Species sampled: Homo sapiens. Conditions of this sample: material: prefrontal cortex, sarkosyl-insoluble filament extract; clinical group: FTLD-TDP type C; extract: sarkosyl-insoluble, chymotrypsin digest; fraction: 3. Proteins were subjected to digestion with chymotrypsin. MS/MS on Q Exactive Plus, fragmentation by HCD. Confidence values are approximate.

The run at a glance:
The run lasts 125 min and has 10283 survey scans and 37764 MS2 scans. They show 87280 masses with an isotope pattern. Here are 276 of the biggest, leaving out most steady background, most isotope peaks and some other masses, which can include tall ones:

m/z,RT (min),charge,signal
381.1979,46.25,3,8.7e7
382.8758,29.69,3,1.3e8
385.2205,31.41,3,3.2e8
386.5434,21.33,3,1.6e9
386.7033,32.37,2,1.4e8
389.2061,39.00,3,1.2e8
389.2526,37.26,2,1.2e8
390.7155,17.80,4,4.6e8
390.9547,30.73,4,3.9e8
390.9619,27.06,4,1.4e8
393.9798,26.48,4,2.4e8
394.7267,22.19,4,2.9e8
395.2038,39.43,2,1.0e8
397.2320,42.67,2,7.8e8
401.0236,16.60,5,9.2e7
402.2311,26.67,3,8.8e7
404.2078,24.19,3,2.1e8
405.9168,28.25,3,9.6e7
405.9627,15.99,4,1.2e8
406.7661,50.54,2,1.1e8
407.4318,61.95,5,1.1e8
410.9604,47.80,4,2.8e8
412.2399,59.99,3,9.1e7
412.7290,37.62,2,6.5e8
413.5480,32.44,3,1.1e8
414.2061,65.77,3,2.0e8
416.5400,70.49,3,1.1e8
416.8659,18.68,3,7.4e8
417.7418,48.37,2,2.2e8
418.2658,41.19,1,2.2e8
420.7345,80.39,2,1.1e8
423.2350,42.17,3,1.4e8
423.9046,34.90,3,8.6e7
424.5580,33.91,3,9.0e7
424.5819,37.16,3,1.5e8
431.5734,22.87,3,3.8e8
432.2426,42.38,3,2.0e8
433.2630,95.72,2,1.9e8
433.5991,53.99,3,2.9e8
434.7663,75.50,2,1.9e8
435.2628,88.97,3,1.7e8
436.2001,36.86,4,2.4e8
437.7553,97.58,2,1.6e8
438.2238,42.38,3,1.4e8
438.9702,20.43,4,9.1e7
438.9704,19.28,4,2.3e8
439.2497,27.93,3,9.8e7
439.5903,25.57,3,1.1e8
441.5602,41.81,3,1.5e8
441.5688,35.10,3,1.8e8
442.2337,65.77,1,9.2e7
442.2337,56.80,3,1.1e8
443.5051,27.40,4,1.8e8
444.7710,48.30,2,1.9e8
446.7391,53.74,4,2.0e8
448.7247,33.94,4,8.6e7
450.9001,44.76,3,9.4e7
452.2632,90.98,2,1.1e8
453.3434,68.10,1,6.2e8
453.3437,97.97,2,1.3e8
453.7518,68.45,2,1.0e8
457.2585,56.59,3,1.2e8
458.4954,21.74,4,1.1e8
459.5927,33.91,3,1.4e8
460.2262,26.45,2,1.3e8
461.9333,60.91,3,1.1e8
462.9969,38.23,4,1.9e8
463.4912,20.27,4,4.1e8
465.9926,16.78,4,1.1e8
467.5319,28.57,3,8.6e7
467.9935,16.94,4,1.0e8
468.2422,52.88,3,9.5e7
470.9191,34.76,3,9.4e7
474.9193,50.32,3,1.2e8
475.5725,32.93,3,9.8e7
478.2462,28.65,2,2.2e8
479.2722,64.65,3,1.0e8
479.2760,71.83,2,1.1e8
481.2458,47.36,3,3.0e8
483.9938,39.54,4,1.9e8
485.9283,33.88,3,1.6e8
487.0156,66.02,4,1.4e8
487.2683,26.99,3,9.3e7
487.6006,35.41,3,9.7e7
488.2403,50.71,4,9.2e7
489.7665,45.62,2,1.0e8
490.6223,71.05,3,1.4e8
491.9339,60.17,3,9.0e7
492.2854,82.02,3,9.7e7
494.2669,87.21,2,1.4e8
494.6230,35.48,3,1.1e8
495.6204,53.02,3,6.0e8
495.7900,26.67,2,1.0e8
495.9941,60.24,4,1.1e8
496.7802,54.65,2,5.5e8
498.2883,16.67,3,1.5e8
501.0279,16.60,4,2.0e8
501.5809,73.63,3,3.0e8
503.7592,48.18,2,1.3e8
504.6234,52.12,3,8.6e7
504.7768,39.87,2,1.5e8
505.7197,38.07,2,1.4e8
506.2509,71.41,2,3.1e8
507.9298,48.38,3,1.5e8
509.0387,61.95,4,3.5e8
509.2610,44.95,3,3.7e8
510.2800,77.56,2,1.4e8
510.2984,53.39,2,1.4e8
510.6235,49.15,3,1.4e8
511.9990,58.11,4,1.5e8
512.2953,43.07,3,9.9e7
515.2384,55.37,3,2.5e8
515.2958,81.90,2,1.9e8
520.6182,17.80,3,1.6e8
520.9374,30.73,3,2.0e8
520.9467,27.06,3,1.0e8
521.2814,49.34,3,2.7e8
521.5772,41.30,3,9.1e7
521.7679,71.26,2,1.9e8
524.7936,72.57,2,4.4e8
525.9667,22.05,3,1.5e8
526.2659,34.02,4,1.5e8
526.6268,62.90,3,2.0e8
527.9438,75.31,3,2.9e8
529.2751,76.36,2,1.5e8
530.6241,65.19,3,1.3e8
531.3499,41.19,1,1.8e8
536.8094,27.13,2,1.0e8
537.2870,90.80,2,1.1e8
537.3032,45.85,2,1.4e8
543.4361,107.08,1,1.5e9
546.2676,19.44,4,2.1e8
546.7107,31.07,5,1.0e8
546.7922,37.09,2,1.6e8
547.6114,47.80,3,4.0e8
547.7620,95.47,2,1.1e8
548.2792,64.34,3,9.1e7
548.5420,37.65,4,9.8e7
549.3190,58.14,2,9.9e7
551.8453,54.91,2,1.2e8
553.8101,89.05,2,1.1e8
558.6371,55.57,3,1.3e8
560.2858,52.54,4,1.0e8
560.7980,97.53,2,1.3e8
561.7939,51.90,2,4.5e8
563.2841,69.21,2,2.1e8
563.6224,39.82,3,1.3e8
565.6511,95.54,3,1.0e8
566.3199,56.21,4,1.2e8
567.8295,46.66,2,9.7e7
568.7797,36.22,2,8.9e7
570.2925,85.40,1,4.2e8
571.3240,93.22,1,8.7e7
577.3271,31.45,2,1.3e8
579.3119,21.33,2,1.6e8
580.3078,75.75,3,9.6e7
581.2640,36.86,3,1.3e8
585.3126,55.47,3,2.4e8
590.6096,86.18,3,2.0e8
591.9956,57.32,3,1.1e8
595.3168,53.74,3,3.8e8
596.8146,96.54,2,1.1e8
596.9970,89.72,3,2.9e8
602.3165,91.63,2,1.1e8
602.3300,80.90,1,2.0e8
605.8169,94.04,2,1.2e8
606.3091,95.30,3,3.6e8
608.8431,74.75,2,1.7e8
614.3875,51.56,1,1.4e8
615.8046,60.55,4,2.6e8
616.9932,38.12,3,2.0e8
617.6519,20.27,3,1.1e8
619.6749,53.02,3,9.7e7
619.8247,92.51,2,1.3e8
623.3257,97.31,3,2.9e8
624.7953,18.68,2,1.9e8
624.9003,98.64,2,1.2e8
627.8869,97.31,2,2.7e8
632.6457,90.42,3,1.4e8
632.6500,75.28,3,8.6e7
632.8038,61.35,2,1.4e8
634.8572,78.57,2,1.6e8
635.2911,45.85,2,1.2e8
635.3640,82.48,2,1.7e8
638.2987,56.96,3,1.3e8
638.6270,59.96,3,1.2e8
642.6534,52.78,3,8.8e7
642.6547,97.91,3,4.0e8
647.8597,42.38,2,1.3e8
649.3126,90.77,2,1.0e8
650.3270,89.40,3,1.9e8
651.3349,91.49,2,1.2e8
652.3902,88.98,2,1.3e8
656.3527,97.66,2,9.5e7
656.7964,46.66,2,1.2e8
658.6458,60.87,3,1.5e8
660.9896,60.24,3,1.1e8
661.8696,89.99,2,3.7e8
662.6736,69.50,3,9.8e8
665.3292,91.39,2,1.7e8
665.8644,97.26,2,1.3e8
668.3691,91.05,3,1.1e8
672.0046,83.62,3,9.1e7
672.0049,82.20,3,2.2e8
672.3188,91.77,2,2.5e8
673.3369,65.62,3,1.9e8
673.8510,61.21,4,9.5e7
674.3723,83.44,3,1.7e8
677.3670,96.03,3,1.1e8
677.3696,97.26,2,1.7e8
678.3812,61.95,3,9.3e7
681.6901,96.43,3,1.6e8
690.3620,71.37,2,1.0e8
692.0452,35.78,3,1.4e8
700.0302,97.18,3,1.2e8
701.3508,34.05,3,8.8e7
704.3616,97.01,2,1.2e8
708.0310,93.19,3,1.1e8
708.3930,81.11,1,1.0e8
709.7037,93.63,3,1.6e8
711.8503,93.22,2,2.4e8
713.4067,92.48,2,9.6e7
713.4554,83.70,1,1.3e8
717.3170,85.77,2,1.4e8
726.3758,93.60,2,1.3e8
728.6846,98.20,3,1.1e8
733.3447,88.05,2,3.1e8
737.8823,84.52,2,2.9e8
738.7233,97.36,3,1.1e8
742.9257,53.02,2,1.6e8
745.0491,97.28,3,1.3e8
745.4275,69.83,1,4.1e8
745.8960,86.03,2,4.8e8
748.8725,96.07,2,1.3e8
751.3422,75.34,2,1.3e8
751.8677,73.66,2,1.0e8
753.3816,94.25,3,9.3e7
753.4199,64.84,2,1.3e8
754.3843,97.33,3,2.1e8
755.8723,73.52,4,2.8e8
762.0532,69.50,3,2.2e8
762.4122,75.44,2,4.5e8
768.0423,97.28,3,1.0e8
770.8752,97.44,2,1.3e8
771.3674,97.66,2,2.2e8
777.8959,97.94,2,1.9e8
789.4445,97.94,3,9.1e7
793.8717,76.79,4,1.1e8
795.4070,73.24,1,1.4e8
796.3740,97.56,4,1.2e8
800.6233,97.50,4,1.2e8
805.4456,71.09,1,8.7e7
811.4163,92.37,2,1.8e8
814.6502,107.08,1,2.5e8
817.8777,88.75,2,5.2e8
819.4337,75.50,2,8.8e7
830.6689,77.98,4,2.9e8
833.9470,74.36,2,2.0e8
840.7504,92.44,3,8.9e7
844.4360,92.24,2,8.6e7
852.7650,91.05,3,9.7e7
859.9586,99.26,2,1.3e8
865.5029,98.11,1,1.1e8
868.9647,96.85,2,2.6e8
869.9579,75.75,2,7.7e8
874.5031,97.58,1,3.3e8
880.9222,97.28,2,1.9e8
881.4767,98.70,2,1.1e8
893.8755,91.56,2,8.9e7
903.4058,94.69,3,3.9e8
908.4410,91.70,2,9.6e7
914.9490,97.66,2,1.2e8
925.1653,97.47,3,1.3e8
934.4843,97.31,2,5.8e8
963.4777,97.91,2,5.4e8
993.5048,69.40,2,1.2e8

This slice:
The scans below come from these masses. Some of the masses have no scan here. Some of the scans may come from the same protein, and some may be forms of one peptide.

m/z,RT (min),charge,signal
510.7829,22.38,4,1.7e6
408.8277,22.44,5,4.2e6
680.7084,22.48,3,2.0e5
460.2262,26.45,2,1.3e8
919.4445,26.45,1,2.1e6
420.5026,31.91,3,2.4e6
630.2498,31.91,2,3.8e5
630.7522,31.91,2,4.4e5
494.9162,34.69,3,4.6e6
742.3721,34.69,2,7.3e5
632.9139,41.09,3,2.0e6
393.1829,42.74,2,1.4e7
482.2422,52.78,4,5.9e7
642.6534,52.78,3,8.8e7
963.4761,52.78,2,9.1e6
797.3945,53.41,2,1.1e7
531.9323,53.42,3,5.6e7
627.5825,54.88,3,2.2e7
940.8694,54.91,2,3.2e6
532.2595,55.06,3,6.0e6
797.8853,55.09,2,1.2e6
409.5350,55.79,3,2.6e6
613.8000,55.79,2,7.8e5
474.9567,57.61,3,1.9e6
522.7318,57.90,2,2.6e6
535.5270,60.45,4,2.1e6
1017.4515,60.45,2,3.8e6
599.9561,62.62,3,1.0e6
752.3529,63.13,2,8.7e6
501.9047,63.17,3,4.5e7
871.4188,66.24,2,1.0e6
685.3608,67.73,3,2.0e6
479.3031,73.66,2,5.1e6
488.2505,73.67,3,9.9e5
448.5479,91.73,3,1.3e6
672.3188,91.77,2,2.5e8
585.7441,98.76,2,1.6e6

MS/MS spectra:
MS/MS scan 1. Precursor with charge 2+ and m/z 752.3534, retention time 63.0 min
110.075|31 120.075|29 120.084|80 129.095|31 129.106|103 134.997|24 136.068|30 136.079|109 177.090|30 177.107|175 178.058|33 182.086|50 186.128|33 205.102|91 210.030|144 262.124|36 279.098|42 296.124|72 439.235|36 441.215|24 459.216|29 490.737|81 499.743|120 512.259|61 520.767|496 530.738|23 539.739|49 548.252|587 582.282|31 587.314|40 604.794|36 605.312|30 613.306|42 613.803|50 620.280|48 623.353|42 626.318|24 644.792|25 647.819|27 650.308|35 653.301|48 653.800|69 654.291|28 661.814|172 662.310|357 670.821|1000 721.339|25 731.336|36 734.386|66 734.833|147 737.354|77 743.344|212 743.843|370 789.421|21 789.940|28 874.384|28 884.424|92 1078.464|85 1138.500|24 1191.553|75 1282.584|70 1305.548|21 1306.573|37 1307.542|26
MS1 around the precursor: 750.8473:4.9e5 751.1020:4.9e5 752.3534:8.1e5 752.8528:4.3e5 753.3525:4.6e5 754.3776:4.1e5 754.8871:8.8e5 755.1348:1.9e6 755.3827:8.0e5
Possible sequences:
  GFGSDRFGRDLNY (99%)
Assigned peaks: 548.252: b10^2+, 520.767: y8^2+, 743.843: precursor-17^2+, 743.344: precursor-18^2+, 661.814: b12^2+, 884.424: y7, 1078.464: b10-17, 490.737: b9^2+, 737.354: y6, 1191.553: b11-17, 296.124: y2, 1282.584: y11-17, 653.800: b12-17^2+ isotope, 512.259: y8-17^2+, 539.739: b10-17^2+, 620.280: b6, 653.301: b12-17^2+, 279.098: y2-17, 604.794: b11^2+, 650.308: y11^2+

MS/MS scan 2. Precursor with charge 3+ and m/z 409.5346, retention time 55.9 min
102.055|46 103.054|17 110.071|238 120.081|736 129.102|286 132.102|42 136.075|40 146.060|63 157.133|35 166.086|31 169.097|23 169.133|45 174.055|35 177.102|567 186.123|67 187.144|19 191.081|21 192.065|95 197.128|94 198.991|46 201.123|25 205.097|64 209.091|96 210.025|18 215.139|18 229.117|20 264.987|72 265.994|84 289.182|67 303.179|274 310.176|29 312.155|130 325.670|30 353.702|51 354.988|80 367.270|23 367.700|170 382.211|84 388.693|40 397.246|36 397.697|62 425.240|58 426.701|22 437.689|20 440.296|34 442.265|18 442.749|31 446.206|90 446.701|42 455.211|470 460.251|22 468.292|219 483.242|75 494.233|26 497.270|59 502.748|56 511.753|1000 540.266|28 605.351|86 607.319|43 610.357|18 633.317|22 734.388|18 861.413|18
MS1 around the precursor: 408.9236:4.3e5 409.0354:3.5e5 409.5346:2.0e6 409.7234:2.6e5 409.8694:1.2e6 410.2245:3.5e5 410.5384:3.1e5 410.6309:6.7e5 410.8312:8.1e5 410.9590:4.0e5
Compared with scan 1, this peptide measures about 277.11 Da lighter. Shifted by that mass, divided by the ion's charge: that scan's y6 to 460.251 (y4 here), y7 to 607.319 (y5 here), y8^2+ to 382.211 (y6^2+ here), y11^2+ to 511.753 (y9^2+ here).
Possible sequences:
  GFGSDRFGRDL (98%)
Assigned peaks: 511.753: y9^2+, 120.081: imm. F, 177.102: a2, 382.211: y6^2+, 483.242: y8^2+, 205.097: b2, 502.748: y9-18^2+, 607.319: y5, 132.102: y1, 460.251: y4, 229.117: y2-18, 861.413: y7-17

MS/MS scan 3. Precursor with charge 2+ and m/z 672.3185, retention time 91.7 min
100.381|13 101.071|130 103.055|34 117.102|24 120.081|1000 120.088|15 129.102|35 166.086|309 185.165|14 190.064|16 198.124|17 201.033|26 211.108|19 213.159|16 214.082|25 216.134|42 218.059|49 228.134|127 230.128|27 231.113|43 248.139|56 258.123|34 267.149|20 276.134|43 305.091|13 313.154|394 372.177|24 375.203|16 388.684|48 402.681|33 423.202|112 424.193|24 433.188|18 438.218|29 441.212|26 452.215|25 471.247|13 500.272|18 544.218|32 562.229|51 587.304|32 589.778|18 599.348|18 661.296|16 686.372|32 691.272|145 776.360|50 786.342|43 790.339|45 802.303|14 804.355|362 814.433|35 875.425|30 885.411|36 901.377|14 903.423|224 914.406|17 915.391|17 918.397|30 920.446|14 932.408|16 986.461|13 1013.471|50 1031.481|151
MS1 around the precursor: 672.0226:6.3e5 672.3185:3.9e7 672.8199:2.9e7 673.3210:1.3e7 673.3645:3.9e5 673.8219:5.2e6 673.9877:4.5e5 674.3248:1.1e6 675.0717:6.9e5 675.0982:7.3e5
Possible sequences:
  GC[Carbamidomethyl]SKEEIVQFF (99%)
Assigned peaks: 120.081: imm. F, 313.154: y2, 804.355: b7, 166.086: y1, 903.423: b8, 1031.481: b9, 691.272: b6, 101.071: imm. Q, 228.134: int(VQ), 423.202: y3-18, 248.139: int(QF-28), 562.229: b5, 1013.471: b9-18, 776.360: a7, 218.059: b2, 276.134: int(QF), 786.342: b7-18, 216.134: int(SK), 885.411: b8-18, 402.681: b7^2+, 544.218: b5-18, 875.425: a8, 441.212: y3, 452.215: b8^2+, 372.177: int(EEI), 500.272: int(KEEI), 589.778: b10^2+, 433.188: b4, 198.124: int(SK-18), 375.203: int(VQF), 213.159: int(IV), 190.064: a2, 185.165: int(IV-28), 305.091: b3, 471.247: int(EEIV)

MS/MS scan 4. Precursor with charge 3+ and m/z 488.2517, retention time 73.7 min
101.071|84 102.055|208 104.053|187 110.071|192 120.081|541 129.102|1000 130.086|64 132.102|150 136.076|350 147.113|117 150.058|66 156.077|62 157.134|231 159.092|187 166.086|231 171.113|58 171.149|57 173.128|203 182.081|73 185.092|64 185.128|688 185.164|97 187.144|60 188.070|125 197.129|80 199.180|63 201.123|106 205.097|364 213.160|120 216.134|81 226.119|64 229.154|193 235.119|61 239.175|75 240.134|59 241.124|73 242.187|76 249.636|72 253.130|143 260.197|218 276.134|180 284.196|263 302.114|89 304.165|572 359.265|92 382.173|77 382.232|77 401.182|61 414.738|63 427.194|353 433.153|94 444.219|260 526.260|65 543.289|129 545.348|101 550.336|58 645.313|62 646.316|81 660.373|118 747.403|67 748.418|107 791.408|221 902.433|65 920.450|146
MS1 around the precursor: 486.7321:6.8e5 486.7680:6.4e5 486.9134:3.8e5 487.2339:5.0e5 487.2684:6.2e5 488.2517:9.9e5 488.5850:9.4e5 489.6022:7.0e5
Possible sequences:
  KSNNVEMDWVLK (99%)
Assigned peaks: 129.102: y1-18, 427.194: b4-17, 444.219: b4, 791.408: y6, 260.197: y2, 102.055: imm. E, 159.092: imm. W, 104.053: imm. M, 920.450: y7, 543.289: b5, 660.373: y5, 147.113: y1, 545.348: y4, 433.153: int(MDW), 359.265: y3, 216.134: b2, 242.187: y2-18, 526.260: b5-17, 130.086: y1-17, 401.182: int(DWV)

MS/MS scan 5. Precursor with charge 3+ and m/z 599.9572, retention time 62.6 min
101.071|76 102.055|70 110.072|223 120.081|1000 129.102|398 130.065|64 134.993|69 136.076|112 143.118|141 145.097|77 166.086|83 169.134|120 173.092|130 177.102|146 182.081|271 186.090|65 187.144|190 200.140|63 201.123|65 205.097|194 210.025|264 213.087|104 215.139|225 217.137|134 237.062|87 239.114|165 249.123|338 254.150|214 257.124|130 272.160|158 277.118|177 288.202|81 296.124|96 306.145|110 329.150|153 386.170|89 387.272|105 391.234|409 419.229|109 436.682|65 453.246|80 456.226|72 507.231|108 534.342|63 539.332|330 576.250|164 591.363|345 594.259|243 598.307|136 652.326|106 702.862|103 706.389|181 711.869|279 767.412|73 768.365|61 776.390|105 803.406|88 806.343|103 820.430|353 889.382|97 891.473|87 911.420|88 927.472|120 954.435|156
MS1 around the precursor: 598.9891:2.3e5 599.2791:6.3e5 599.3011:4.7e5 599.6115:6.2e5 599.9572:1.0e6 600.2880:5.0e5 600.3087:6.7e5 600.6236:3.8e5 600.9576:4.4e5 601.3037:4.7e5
Possible sequences:
  HTGPNSPDTANDGFVRL (99%)
Assigned peaks: 120.081: imm. F, 820.430: y7, 591.363: y5, 594.259: b6, 110.072: imm. H, 706.389: y6, 239.114: b2, 576.250: b6-18, 507.231: b5, 387.272: y3, 806.343: b8, 889.382: b9-18, 803.406: y7-17, 891.473: y8, 288.202: y2, 534.342: y4

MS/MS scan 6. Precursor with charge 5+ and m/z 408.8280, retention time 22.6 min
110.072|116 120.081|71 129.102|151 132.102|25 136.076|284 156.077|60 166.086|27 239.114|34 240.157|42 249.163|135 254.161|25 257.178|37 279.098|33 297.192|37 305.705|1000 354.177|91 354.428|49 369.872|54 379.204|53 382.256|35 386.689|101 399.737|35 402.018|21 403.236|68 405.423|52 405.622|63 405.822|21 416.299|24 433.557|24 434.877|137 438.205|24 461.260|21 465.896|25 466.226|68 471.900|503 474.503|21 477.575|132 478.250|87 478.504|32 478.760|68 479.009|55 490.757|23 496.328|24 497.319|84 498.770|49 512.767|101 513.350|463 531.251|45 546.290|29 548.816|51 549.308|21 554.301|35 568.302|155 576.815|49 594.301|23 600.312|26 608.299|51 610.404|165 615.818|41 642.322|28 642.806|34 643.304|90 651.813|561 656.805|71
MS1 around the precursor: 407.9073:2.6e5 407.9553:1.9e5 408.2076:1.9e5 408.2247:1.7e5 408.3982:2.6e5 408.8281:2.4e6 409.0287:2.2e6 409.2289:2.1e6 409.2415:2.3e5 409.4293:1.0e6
Possible sequences:
  KSSRAEVRTHYDPPRKL (90%)
Assigned peaks: 305.705: y5^2+, 513.350: y4, 136.076: imm. Y, 610.404: y5, 568.302: b10-17^2+, 477.575: b12^3+, 110.072: imm. H, 405.622: precursor-17^5+ isotope, 405.423: precursor-17^5+, 576.815: b10^2+, 297.192: y5-17^2+, 257.178: y4^2+, 382.256: int(PRK), 239.114: int(TH), 279.098: int(YD), 642.322: b6-17, 132.102: y1, 254.161: int(PR), 496.328: y4-17, 416.299: y3, 461.260: y11^3+, 405.822: precursor-17^5+ 2nd isotope

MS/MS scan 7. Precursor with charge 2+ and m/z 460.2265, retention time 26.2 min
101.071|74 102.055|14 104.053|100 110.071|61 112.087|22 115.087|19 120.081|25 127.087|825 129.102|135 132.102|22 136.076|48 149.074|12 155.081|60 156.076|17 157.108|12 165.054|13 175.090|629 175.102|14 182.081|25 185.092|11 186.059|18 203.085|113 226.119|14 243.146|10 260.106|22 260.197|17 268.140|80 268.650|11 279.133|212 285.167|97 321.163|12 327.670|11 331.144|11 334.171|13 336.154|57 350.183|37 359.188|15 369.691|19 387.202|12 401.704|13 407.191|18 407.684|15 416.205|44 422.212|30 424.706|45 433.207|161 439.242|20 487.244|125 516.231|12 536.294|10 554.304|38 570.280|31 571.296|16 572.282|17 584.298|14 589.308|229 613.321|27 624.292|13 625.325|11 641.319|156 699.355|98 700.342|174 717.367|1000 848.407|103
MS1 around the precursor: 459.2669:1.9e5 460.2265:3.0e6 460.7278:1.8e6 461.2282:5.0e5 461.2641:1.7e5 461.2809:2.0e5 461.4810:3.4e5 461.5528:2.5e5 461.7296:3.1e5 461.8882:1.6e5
Possible sequences:
  AMQRPGPY (99%)
Assigned peaks: 717.367: y6, 127.087: int(PG-28), 175.090: a2, 589.308: y5, 279.133: y2, 700.342: y6-17, 433.207: y4, 641.319: b6, 487.244: b4, 203.085: b2, 848.407: y7, 104.053: imm. M, 285.167: int(QR), 101.071: imm. Q, 155.081: int(PG), 336.154: y3, 136.076: imm. Y, 424.706: y7^2+, 416.205: int(MQR), 613.321: a6, 182.081: y1, 112.087: imm. R-17, 260.106: int(MQ), 439.242: int(QRPG), 369.691: b7^2+, 572.282: y5-17, 359.188: y6^2+, 584.298: b5, 624.292: b6-17, 321.163: b6^2+, 331.144: b3

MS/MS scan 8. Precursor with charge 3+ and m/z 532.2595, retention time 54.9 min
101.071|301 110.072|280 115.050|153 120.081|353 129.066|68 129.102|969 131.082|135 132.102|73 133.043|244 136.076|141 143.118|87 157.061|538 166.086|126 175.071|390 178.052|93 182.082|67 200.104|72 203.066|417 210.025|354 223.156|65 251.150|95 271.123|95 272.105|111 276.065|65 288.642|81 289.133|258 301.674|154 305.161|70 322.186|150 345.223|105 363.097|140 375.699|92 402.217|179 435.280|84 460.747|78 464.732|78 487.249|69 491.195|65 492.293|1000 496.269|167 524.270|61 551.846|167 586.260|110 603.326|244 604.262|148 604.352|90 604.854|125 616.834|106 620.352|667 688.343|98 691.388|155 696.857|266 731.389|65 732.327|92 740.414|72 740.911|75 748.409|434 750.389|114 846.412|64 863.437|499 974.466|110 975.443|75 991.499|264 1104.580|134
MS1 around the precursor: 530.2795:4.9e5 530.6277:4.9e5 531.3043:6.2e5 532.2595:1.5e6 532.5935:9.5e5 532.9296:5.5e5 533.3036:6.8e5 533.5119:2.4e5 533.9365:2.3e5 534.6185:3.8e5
Possible sequences:
  SDC[Carbamidomethyl]KIQN[Deamidated]GAQGIRF (99%)
Assigned peaks: 492.293: y4, 620.352: y5, 863.437: y8, 748.409: y7, 203.066: b2, 175.071: a2, 120.081: imm. F, 101.071: imm. Q, 696.857: y12^2+, 991.499: y9, 289.133: int(C[Carbamidomethyl]K), 603.326: y5-17, 133.043: imm. C(cam), 402.217: int(C[Carbamidomethyl]KI), 691.388: y6, 322.186: y2, 363.097: b3, 1104.580: y10, 166.086: y1, 586.260: b5-18, 974.466: y9-17, 616.834: y11^2+, 688.343: y12-17^2+, 732.327: b6, 200.104: int(AQ), 305.161: y2-17, 129.066: int(GA), 276.065: int(DC[Carbamidomethyl]), 491.195: b4, 731.389: y7-17, 846.412: y8-17

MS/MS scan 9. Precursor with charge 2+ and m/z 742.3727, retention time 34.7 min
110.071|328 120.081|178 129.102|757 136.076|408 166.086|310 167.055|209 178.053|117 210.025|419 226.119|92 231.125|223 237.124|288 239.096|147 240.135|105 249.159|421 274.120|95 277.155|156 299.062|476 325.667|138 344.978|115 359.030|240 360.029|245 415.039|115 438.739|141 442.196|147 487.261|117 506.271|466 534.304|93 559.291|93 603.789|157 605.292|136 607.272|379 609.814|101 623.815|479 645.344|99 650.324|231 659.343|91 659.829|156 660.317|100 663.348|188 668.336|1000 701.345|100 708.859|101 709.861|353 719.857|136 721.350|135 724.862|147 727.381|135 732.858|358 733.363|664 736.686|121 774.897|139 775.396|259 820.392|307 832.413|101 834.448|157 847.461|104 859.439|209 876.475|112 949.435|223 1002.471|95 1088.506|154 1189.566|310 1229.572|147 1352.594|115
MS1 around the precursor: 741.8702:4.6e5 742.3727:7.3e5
Possible sequences:
  IYTREGRPSGEAF isolated at M+1 (99%)
Assigned peaks: 733.363: precursor-17^2+, 623.815: b11^2+, 249.159: a2, 136.076: imm. Y, 607.272: y6, 732.858: precursor-18^2+, 166.086: y1, 1189.566: y11-17, 820.392: y8, 237.124: y2, 650.324: b12-18^2+, 949.435: y9, 859.439: b7-17, 663.348: b5, 120.081: imm. F, 603.789: y11^2+, 277.155: b2, 1088.506: y10-17, 442.196: int(PSGEA), 438.739: b7^2+, 487.261: b8^2+, 876.475: b7, 645.344: b5-18, 559.291: b10^2+, 534.304: b4

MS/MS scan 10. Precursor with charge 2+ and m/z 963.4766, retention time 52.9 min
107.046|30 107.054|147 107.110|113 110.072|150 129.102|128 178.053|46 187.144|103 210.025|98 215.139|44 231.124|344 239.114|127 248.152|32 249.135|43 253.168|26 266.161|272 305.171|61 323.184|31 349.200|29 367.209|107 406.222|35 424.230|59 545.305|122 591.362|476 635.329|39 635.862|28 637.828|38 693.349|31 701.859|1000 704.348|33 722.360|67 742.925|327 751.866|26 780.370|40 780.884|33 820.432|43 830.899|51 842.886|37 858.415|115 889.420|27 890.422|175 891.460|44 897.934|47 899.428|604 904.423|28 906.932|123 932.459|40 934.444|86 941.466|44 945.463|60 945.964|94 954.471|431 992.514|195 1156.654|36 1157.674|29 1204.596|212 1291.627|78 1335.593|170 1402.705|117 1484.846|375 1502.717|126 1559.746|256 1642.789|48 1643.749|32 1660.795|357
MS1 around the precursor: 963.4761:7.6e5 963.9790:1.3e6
Compared with scan 5, this peptide measures about 128.09 Da heavier. Shared peaks include scan 5's y5 and y7. Moved by the same mass: that scan's b2 to 367.209 (b3 here), b5 to 635.329 (b6 here), b6 to 722.360 (b7 here), b8 to 934.444 (b9 here).
Possible sequences:
  KHTGPNSPDTANDGFVRL (99%)
Assigned peaks: 899.428: y17^2+, 591.362: y5, 954.471: precursor-18^2+, 1660.795: y16, 266.161: b2, 1559.746: y15, 1204.596: y11, 992.514: y9, 890.422: y17-18^2+, 1335.593: b13, 110.072: imm. H, 239.114: int(HT), 1502.717: y14, 367.209: b3, 934.444: b9, 1291.627: y12, 722.360: b7, 424.230: b4, 830.899: y16^2+, 1642.789: y16-18, 897.934: b17^2+, 820.432: y7, 249.135: b2-17, 780.370: y15^2+, 635.329: b6, 406.222: b4-18, 704.348: b7-18, 248.152: b2-18, 349.200: b3-18, 889.420: b17-17^2+, 751.866: y14^2+

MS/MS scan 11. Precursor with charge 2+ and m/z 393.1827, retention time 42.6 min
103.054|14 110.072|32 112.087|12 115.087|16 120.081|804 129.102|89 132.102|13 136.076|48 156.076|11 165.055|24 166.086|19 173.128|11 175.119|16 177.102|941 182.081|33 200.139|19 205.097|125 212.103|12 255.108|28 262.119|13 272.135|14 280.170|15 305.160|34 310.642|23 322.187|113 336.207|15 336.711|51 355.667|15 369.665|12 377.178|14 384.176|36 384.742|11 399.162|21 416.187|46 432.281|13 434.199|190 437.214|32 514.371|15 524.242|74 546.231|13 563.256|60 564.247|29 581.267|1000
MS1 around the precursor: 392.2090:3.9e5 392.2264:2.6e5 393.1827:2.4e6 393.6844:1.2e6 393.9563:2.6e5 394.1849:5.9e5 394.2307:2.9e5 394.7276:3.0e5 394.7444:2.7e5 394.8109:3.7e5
Possible sequences:
  GFGSDRF (85%)
Assigned peaks: 581.267: y5, 177.102: a2, 120.081: imm. F, 205.097: b2, 322.187: y2, 524.242: y4, 563.256: y5-18, 416.187: int(GSDR), 384.176: precursor-18^2+, 305.160: y2-17, 437.214: y3, 310.642: b6^2+, 166.086: y1, 355.667: y6-18^2+, 272.135: int(DR), 262.119: b3, 112.087: imm. R-17

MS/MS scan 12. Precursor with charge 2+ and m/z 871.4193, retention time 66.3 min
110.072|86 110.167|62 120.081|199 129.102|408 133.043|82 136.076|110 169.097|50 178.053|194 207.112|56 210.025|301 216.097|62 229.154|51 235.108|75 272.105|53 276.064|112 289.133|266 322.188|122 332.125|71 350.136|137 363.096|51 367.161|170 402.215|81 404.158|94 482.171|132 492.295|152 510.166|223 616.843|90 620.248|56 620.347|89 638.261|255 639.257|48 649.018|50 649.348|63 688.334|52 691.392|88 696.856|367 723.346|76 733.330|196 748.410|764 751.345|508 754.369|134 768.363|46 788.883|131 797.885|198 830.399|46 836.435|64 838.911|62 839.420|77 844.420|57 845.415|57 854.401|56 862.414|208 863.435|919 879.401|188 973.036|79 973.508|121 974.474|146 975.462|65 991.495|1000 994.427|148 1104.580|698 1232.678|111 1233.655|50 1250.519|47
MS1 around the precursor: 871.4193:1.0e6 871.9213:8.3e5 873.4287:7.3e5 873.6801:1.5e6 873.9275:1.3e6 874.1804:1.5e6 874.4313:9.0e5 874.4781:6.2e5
Against scan 8, the neutral mass is about 147.07 Da heavier. Recurring here: scan 8's y5, y6, y7, y8, y9, y10, y11^2+ and y12^2+. Shifted by that mass: that scan's b2 to 350.136 (b3 here), b3 to 510.166 (b4 here), b4 to 638.261 (b5 here), b6 to 879.401 (b7 here).
Possible sequences:
  FSDC[Carbamidomethyl]KIQN[Deamidated]GAQGIRF (99%)
Assigned peaks: 991.495: y9, 863.435: y8, 748.410: y7, 1104.580: y10, 751.345: b6, 696.856: y12^2+, 289.133: int(C[Carbamidomethyl]K), 638.261: b5, 510.166: b4, 862.414: precursor-18^2+, 120.081: imm. F, 797.885: y14^2+, 733.330: b6-18, 879.401: b7, 492.295: y4, 994.427: b8, 974.474: y9-17, 350.136: b3, 754.369: y13^2+, 482.171: a4, 788.883: b14^2+, 322.188: y2, 276.064: int(DC[Carbamidomethyl]), 1232.678: y11, 404.158: int(DC[Carbamidomethyl]K), 616.843: y11^2+, 620.347: y5, 691.392: y6, 133.043: imm. C(cam), 402.215: int(C[Carbamidomethyl]KI), 723.346: a6, 235.108: b2, 332.125: b3-18, 620.248: b5-18, 207.112: a2, 688.334: y12-17^2+, 363.096: int(SDC[Carbamidomethyl])

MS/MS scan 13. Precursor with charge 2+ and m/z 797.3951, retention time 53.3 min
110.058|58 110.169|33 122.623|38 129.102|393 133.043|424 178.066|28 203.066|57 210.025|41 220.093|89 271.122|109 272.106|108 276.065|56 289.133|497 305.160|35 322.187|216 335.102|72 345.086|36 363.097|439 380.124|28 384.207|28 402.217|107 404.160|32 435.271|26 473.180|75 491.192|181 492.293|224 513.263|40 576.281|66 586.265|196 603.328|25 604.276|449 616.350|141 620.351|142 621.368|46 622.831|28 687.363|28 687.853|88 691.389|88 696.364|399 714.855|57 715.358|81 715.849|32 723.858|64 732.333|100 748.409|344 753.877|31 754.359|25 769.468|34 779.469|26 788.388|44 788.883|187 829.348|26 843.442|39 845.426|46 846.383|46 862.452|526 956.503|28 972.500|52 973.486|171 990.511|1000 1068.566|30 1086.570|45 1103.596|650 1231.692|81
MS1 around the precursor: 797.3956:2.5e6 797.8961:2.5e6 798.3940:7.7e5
Compared with scan 8, the neutral mass is about 0.98 Da lighter. Shared peaks include that scan's b3, b4, b6, y2, y4, y5, y6 and y7. Moved by the same mass, divided by the ion's charge: that scan's y8 to 862.452, y9 to 990.511, y10 to 1103.596, y11^2+ to 616.350, y12^2+ to 696.364.
Possible sequences:
  SDC[Carbamidomethyl]KIQNGAQGIRF (99%)
Assigned peaks: 990.511: y9, 1103.596: y10, 862.452: y8, 289.133: int(C[Carbamidomethyl]K), 604.276: b5, 363.097: b3, 133.043: imm. C(cam), 696.364: y12^2+, 748.409: y7, 492.293: y4, 322.187: y2, 586.265: b5-18, 788.883: precursor-17^2+, 491.192: b4, 973.486: y9-17, 620.351: y5, 616.350: y11^2+, 402.217: int(C[Carbamidomethyl]KI), 732.333: b6, 687.853: y12-17^2+, 691.389: y6, 715.358: b13^2+ isotope, 1231.692: y11, 473.180: b4-18, 335.102: a3, 576.281: a5, 714.855: b13^2+, 203.066: b2, 276.065: int(DC[Carbamidomethyl]), 846.383: b7, 845.426: y8-17, 1086.570: y10-17, 788.388: precursor-18^2+, 345.086: b3-18, 305.160: y2-17, 404.160: int(DC[Carbamidomethyl]K), 753.877: y13^2+, 435.271: y3, 829.348: b7-17, 603.328: y5-17

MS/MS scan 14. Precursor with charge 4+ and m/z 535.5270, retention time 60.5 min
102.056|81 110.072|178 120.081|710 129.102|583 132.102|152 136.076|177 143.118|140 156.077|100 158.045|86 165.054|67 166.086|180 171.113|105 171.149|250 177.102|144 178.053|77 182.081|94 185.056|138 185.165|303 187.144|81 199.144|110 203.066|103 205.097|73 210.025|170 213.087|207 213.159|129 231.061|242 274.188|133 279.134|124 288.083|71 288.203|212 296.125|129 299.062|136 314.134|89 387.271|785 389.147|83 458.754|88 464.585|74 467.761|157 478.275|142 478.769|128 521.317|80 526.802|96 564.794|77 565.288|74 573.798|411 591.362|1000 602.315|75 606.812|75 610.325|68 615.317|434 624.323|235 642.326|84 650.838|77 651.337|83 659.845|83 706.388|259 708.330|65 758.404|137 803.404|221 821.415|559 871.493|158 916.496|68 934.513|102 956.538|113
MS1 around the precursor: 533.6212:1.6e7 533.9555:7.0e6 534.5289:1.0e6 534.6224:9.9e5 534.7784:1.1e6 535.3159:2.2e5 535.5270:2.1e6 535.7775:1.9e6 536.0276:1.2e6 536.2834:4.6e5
Possible sequences:
  VLKHTGPNSPDTAN[Deamidated]DGFVRL (40%)
Assigned peaks: 591.362: y5, 387.271: y3, 120.081: imm. F, 821.415: y7, 615.317: b12-18^2+, 573.798: b11^2+, 185.165: a2, 706.388: y6, 231.061: int(N[Deamidated]D), 624.323: b12^2+, 803.404: y7-18, 288.203: y2, 213.087: int(PD), 110.072: imm. H, 467.761: b9^2+, 132.102: y1, 177.102: int(GF-28), 213.159: b2, 296.125: int(PDT-18), 203.066: int(N[Deamidated]D-28), 934.513: b9, 314.134: int(PDT), 458.754: b9-18^2+, 651.337: b13-18^2+ isotope, 659.845: b13^2+, 564.794: b11-18^2+, 650.838: b13-18^2+, 565.288: b11-17^2+, 205.097: int(GF), 288.083: int(N[Deamidated]DG), 916.496: b9-18

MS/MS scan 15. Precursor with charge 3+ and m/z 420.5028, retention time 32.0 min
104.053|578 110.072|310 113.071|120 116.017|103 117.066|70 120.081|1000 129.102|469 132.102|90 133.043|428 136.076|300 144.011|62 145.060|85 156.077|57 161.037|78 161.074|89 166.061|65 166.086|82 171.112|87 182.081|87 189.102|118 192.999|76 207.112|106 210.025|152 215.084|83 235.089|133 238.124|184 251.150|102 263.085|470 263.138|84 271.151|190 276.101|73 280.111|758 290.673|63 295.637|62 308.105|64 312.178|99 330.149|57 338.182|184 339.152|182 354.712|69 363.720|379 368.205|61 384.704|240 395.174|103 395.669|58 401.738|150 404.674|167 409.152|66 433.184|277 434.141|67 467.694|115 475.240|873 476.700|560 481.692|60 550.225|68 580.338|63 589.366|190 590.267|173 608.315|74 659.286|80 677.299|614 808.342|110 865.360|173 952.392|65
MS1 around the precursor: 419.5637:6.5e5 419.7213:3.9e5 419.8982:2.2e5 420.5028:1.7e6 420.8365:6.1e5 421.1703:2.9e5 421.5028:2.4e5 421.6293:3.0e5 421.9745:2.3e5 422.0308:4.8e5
Possible sequences:
  C[Carbamidomethyl]FSGMSDHRY (99%)
Assigned peaks: 120.081: imm. F, 475.240: y3, 280.111: a2, 677.299: y5, 104.053: imm. M, 476.700: y8^2+, 133.043: a1, 110.072: imm. H, 136.076: imm. Y, 433.184: y7^2+, 238.124: y3^2+, 338.182: y2, 339.152: y5^2+, 590.267: y4, 865.360: y7, 404.674: y6^2+, 467.694: y8-18^2+, 808.342: y6, 182.081: y1, 145.060: int(SG), 659.286: y5-18, 276.101: int(SGM), 117.066: int(SG-28), 952.392: y8, 308.105: b2, 295.637: y4^2+, 395.669: y6-18^2+, 330.149: y5-18^2+

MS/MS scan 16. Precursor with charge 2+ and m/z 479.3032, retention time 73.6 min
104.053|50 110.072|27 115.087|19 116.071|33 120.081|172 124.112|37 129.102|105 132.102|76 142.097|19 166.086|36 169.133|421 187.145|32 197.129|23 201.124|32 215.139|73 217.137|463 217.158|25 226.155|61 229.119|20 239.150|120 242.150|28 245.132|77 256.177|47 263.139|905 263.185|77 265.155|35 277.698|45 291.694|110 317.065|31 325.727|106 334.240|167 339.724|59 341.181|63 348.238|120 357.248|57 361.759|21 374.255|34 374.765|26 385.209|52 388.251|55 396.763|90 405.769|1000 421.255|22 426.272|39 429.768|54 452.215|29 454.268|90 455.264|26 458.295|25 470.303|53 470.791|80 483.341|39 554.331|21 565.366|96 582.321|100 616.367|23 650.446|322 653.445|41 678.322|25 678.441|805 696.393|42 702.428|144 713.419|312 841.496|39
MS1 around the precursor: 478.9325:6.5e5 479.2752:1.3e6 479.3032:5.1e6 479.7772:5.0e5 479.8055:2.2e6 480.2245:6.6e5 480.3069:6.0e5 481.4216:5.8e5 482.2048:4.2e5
Possible sequences:
  VRLRGLPF (95%)
Assigned peaks: 263.139: y2, 678.441: b6-17, 120.081: imm. F, 702.428: y6, 239.150: b2-17, 348.238: b6^2+, 291.694: b5^2+, 396.763: b7^2+, 470.791: precursor-17^2+, 263.185: b4^2+, 339.724: b6-17^2+, 388.251: b7-17^2+, 429.768: y7^2+, 470.303: precursor-18^2+, 256.177: b2, 841.496: y7-17, 166.086: y1, 421.255: y7-17^2+

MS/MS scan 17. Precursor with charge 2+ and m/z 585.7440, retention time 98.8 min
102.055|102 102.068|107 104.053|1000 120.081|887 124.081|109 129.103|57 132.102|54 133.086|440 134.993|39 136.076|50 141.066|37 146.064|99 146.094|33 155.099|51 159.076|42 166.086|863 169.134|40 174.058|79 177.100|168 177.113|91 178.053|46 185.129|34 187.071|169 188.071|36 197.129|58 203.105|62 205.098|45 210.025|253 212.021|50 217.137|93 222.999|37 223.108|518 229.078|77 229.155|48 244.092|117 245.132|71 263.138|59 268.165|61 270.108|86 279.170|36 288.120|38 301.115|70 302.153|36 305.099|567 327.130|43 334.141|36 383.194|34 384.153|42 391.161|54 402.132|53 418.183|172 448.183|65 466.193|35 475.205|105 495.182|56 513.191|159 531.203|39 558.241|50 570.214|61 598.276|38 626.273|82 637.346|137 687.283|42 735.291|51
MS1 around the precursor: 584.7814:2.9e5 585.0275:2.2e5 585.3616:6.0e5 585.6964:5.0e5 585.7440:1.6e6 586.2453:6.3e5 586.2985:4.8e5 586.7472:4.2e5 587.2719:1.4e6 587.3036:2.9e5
Possible sequences:
  [Acetyl]-MMLGTEGGEGF (99%)
Assigned peaks: 104.053: imm. M, 120.081: imm. F, 166.086: y1, 305.099: b2, 223.108: y2, 418.183: b3, 187.071: int(EG), 244.092: int(EGG), 475.205: b4, 102.055: imm. E, 146.064: a1, 217.137: int(ML-28), 270.108: int(GTE-18), 174.058: b1, 245.132: int(ML), 301.115: int(GGEG), 448.183: y5-18, 391.161: y4-18, 735.291: y8-18, 558.241: b5-18, 205.098: y2-18, 687.283: b6-18, 159.076: int(GT), 288.120: int(GTE), 141.066: int(GT-18), 302.153: int(MLG), 334.141: y3-18, 466.193: y5

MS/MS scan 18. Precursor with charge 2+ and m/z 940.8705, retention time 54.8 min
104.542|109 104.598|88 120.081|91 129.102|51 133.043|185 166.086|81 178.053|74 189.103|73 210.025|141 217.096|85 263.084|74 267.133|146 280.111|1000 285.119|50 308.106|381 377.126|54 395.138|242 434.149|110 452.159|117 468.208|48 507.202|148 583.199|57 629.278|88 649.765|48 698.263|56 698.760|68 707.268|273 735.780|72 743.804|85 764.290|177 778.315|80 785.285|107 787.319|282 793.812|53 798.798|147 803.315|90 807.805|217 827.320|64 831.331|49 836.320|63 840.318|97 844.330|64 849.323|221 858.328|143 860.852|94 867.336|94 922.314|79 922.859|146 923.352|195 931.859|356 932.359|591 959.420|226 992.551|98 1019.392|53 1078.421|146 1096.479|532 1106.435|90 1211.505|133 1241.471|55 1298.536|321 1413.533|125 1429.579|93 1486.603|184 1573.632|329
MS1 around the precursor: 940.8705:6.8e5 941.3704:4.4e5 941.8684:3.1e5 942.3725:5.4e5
Relative to scan 15, this peptide measures about 621.24 Da heavier. The peaks in common include scan 15's b2. Moved by the same mass: that scan's y1 to 803.315 (y8 here), y2 to 959.420 (y9 here), y3 to 1096.479 (y10 here), y4 to 1211.505 (y11 here), y5 to 1298.536 (y12 here).
Possible sequences:
  C[Carbamidomethyl]FSGMSDHRYGDGGSTF (99%)
Assigned peaks: 280.111: a2, 932.359: precursor-17^2+, 1096.479: y10, 308.106: b2, 931.859: precursor-18^2+, 1573.632: y15, 1298.536: y12, 787.319: y15^2+, 707.268: b12^2+, 395.138: b3, 959.420: y9, 849.323: b16-18^2+, 807.805: b15^2+, 133.043: a1, 1486.603: y14, 764.290: b14^2+, 798.798: b15-18^2+, 1078.421: b9, 267.133: y2, 858.328: b16^2+, 1211.505: y11, 1413.533: b12, 452.159: b4, 434.149: b4-18, 860.852: y16^2+, 1429.579: y13, 120.081: imm. F, 803.315: y8, 743.804: y14^2+, 166.086: y1, 778.315: y15-18^2+, 922.314: b8, 735.780: b13^2+, 698.760: b12-17^2+, 583.199: b5, 698.263: b12-18^2+, 1241.471: b10, 377.126: b3-18, 468.208: y5

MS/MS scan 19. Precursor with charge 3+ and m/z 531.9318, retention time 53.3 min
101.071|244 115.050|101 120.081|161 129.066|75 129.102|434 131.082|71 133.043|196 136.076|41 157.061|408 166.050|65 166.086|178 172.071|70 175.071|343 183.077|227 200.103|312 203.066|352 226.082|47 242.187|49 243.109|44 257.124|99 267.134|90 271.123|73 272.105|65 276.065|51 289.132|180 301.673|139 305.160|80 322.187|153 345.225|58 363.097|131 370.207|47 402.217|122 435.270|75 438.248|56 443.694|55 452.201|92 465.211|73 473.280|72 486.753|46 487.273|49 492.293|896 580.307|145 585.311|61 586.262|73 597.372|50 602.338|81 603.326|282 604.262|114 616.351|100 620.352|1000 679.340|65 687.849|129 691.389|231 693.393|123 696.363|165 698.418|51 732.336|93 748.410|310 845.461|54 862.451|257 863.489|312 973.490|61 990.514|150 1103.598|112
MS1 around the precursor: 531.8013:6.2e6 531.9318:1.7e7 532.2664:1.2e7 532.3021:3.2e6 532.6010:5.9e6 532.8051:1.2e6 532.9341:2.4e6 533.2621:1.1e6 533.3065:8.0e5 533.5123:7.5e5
The same neutral mass as scan 13, at another charge and at about the same time. Recurring here: that scan's y5, y6, y7, y8, y9, y10, y11^2+ and y12^2+.
Possible sequences:
  SDC[Carbamidomethyl]KIQNGAQGIRF (99%)
Assigned peaks: 620.352: y5, 492.293: y4, 203.066: b2, 175.071: a2, 200.103: int(AQ), 748.410: y7, 603.326: y5-17, 862.451: y8, 101.071: imm. Q, 691.389: y6, 133.043: imm. C(cam), 289.132: int(C[Carbamidomethyl]K), 166.086: y1, 696.363: y12^2+, 120.081: imm. F, 322.187: y2, 990.514: y9, 363.097: b3, 687.849: y12-17^2+, 402.217: int(C[Carbamidomethyl]KI), 1103.598: y10, 616.351: y11^2+, 257.124: int(GAQ), 732.336: b6, 452.201: b8^2+, 305.160: y2-17, 435.270: y3, 129.066: int(GA), 586.262: b5-18, 172.071: int(NG), 973.490: y9-17, 443.694: b8-17^2+, 276.065: int(DC[Carbamidomethyl]), 242.187: int(KI), 370.207: int(AQGI), 243.109: int(QN)

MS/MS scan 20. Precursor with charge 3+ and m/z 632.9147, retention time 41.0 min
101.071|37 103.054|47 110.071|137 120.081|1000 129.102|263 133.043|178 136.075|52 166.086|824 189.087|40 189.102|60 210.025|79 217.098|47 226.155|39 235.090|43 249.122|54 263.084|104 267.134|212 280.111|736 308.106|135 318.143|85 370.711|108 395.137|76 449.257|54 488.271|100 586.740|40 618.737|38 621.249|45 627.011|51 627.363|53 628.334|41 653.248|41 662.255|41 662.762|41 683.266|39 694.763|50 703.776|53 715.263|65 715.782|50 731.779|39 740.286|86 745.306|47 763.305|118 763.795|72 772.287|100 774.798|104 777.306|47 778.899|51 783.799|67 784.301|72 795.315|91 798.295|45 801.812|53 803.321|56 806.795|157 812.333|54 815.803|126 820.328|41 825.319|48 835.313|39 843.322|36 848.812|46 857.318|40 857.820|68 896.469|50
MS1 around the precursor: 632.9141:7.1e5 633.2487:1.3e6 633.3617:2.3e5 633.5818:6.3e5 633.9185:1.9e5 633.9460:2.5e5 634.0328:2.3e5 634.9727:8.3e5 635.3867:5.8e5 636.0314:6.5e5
Against scan 18, the neutral mass is about 16.00 Da heavier. Recurring here: that scan's b2, b3, y1, y2 and y8. Shifted by that mass, divided by the ion's charge: that scan's b12^2+ to 715.263, b14^2+ to 772.287, b15^2+ to 815.803, y15^2+ to 795.315.
Possible sequences:
  C[Carbamidomethyl]FSGM[Oxidation]SDHRYGDGGSTF (90%)
Assigned peaks: 120.081: imm. F, 166.086: y1, 280.111: a2, 267.134: y2, 133.043: a1, 806.795: b15-18^2+, 110.071: imm. H, 308.106: b2, 815.803: b15^2+, 772.287: b14^2+, 795.315: y15^2+, 395.137: b3, 857.820: b16-17^2+, 715.263: b12^2+, 803.321: y8, 249.122: y2-18, 136.075: imm. Y, 189.087: int(ST), 857.318: b16-18^2+

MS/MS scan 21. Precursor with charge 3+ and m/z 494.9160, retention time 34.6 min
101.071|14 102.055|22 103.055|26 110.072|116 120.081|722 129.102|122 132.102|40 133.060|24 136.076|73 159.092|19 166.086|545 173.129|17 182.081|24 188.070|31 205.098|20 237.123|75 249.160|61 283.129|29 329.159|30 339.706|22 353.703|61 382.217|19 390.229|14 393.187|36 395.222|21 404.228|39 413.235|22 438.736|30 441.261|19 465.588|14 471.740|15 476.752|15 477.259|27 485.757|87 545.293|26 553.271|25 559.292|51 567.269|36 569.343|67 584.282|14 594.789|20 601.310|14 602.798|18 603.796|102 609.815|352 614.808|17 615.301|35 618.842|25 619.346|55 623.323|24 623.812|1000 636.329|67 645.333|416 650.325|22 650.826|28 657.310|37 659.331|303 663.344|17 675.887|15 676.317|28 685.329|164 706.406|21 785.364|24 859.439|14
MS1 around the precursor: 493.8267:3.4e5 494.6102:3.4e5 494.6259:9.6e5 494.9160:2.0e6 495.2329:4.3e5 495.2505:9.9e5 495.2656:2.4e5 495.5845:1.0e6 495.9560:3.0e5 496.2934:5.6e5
Possible sequences:
  IYTREGRPSGEAF (99%)
Assigned peaks: 623.812: b11^2+, 120.081: imm. F, 166.086: y1, 645.333: b5-18, 659.331: b12^2+, 685.329: y12^2+, 603.796: y11^2+, 237.123: y2, 136.076: imm. Y, 249.160: a2, 559.292: b10^2+, 615.301: b11-17^2+, 438.736: b7^2+, 676.317: y12-18^2+, 650.826: b12-18^2+ isotope, 553.271: y10^2+, 102.055: imm. E, 650.325: b12-18^2+, 594.789: y11-18^2+, 663.344: b5, 614.808: b11-18^2+, 859.439: b7-17

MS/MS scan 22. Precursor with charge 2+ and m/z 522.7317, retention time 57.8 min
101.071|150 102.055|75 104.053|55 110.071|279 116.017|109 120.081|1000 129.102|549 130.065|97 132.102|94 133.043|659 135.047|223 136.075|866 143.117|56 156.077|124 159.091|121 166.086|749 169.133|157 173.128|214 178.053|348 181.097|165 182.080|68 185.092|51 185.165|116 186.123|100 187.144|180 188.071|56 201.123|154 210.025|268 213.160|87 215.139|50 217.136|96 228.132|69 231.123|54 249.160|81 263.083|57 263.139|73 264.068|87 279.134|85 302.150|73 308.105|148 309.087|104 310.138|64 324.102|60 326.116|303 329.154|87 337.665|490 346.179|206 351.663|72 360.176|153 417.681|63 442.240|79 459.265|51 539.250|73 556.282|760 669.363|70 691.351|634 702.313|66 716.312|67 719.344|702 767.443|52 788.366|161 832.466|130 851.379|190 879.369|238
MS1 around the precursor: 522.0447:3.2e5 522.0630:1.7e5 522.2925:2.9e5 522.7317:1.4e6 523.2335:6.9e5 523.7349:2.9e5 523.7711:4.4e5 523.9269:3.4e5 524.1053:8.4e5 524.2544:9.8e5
Possible sequences:
  GRDLNYC[Carbamidomethyl]F (98%)
Assigned peaks: 120.081: imm. F, 136.075: imm. Y, 556.282: b5, 166.086: y1, 719.344: b6, 133.043: imm. C(cam), 691.351: a6, 326.116: y2, 879.369: b7, 851.379: a7, 360.176: b6^2+, 308.105: y2-18, 329.154: b3, 442.240: b4, 539.250: b5-17, 351.663: b6-17^2+, 228.132: int(LN), 702.313: b6-17, 324.102: int(YC[Carbamidomethyl])

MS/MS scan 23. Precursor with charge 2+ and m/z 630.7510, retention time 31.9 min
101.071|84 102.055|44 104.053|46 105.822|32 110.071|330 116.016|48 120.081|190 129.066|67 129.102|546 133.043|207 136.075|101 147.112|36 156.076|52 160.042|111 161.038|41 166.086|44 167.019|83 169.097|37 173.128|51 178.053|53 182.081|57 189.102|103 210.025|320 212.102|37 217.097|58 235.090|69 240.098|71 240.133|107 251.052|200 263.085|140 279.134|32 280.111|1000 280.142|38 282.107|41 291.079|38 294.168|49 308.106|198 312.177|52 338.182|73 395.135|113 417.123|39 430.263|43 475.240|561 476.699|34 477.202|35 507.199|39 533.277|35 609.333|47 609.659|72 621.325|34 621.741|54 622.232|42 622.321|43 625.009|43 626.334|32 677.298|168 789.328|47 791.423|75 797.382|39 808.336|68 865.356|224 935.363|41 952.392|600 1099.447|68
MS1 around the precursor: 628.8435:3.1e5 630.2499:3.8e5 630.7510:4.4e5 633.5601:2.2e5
Possible sequences:
  C[Carbamidomethyl]FSGMSDHRY isolated at M+1 (99%)
Assigned peaks: 280.111: a2, 952.392: y8, 475.240: y3, 110.071: imm. H, 865.356: y7, 133.043: a1, 308.106: b2, 120.081: imm. F, 677.298: y5, 395.135: b3, 136.075: imm. Y, 338.182: y2, 808.336: y6, 1099.447: y9, 182.081: y1, 621.741: precursor-17^2+, 294.168: int(HR), 104.053: imm. M, 935.363: y8-17, 477.202: y8^2+ isotope, 476.699: y8^2+

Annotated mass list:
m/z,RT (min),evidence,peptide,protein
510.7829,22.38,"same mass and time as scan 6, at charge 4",KSSRAEVRTHYDPPRKL,HNRNPH1 (or a close relative)
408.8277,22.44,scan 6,KSSRAEVRTHYDPPRKL,HNRNPH1 (or a close relative)
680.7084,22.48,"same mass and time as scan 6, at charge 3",KSSRAEVRTHYDPPRKL,HNRNPH1 (or a close relative)
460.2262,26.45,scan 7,AMQRPGPY,HNRNPH1 (or a close relative)
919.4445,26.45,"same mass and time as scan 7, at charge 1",AMQRPGPY,HNRNPH1 (or a close relative)
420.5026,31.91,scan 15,C[Carbamidomethyl]FSGMSDHRY,HNRNPH1 (or a close relative)
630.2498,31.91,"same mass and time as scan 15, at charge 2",C[Carbamidomethyl]FSGMSDHRY,HNRNPH1 (or a close relative)
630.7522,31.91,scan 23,C[Carbamidomethyl]FSGMSDHRY isolated at M+1,HNRNPH1 (or a close relative)
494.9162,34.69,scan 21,IYTREGRPSGEAF,HNRNPH1 (or a close relative)
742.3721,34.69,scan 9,IYTREGRPSGEAF isolated at M+1,HNRNPH1 (or a close relative)
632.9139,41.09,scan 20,C[Carbamidomethyl]FSGM[Oxidation]SDHRYGDGGSTF,HNRNPH1
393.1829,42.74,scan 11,GFGSDRF,HNRNPH1 (or a close relative)
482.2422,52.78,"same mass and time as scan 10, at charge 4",KHTGPNSPDTANDGFVRL,HNRNPH1 (or a close relative)
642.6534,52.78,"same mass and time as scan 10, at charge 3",KHTGPNSPDTANDGFVRL,HNRNPH1 (or a close relative)
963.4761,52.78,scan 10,KHTGPNSPDTANDGFVRL,HNRNPH1 (or a close relative)
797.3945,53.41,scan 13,SDC[Carbamidomethyl]KIQNGAQGIRF,HNRNPH1
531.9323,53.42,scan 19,SDC[Carbamidomethyl]KIQNGAQGIRF,HNRNPH1
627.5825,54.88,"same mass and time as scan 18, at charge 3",C[Carbamidomethyl]FSGMSDHRYGDGGSTF,HNRNPH1
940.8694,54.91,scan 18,C[Carbamidomethyl]FSGMSDHRYGDGGSTF,HNRNPH1
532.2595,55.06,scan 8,SDC[Carbamidomethyl]KIQN[Deamidated]GAQGIRF,HNRNPH1
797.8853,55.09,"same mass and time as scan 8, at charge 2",SDC[Carbamidomethyl]KIQN[Deamidated]GAQGIRF,HNRNPH1
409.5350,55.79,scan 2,GFGSDRFGRDL,HNRNPH1 (or a close relative)
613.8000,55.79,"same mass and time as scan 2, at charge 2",GFGSDRFGRDL,HNRNPH1 (or a close relative)
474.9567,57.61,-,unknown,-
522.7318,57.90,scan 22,GRDLNYC[Carbamidomethyl]F,HNRNPH1 (or a close relative)
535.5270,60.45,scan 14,VLKHTGPNSPDTAN[Deamidated]DGFVRL (only a guess),"HNRNPH1 (or a close relative), if the peptide is right"
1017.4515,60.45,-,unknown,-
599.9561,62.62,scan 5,HTGPNSPDTANDGFVRL,HNRNPH1 (or a close relative)
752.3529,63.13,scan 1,GFGSDRFGRDLNY,HNRNPH1 (or a close relative)
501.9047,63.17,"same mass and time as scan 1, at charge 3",GFGSDRFGRDLNY,HNRNPH1 (or a close relative)
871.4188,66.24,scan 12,FSDC[Carbamidomethyl]KIQN[Deamidated]GAQGIRF,HNRNPH1
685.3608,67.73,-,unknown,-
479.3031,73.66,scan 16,VRLRGLPF,HNRNPH1 (or a close relative)
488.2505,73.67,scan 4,KSNNVEMDWVLK,HNRNPH1
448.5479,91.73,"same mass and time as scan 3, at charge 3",GC[Carbamidomethyl]SKEEIVQFF,HNRNPH1 (or a close relative)
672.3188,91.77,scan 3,GC[Carbamidomethyl]SKEEIVQFF,HNRNPH1 (or a close relative)
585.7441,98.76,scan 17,[Acetyl]-MMLGTEGGEGF,HNRNPH1

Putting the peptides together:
- Scans 1, 2, 3, 4, 5, 6, 7, 8, 9, 10, 11, 12, 13, 15, 16, 17, 18, 19, 20, 21, 22 and 23: 17 peptides of Heterogeneous nuclear ribonucleoprotein H (HNRNPH1, P31943). These scans cover residues 1-11, 31-58, 87-131, 185-201, 203-210 and 254-283 of its 449 residues. 12 of the peptides could also come from a close relative. Scan 14 may belong here too.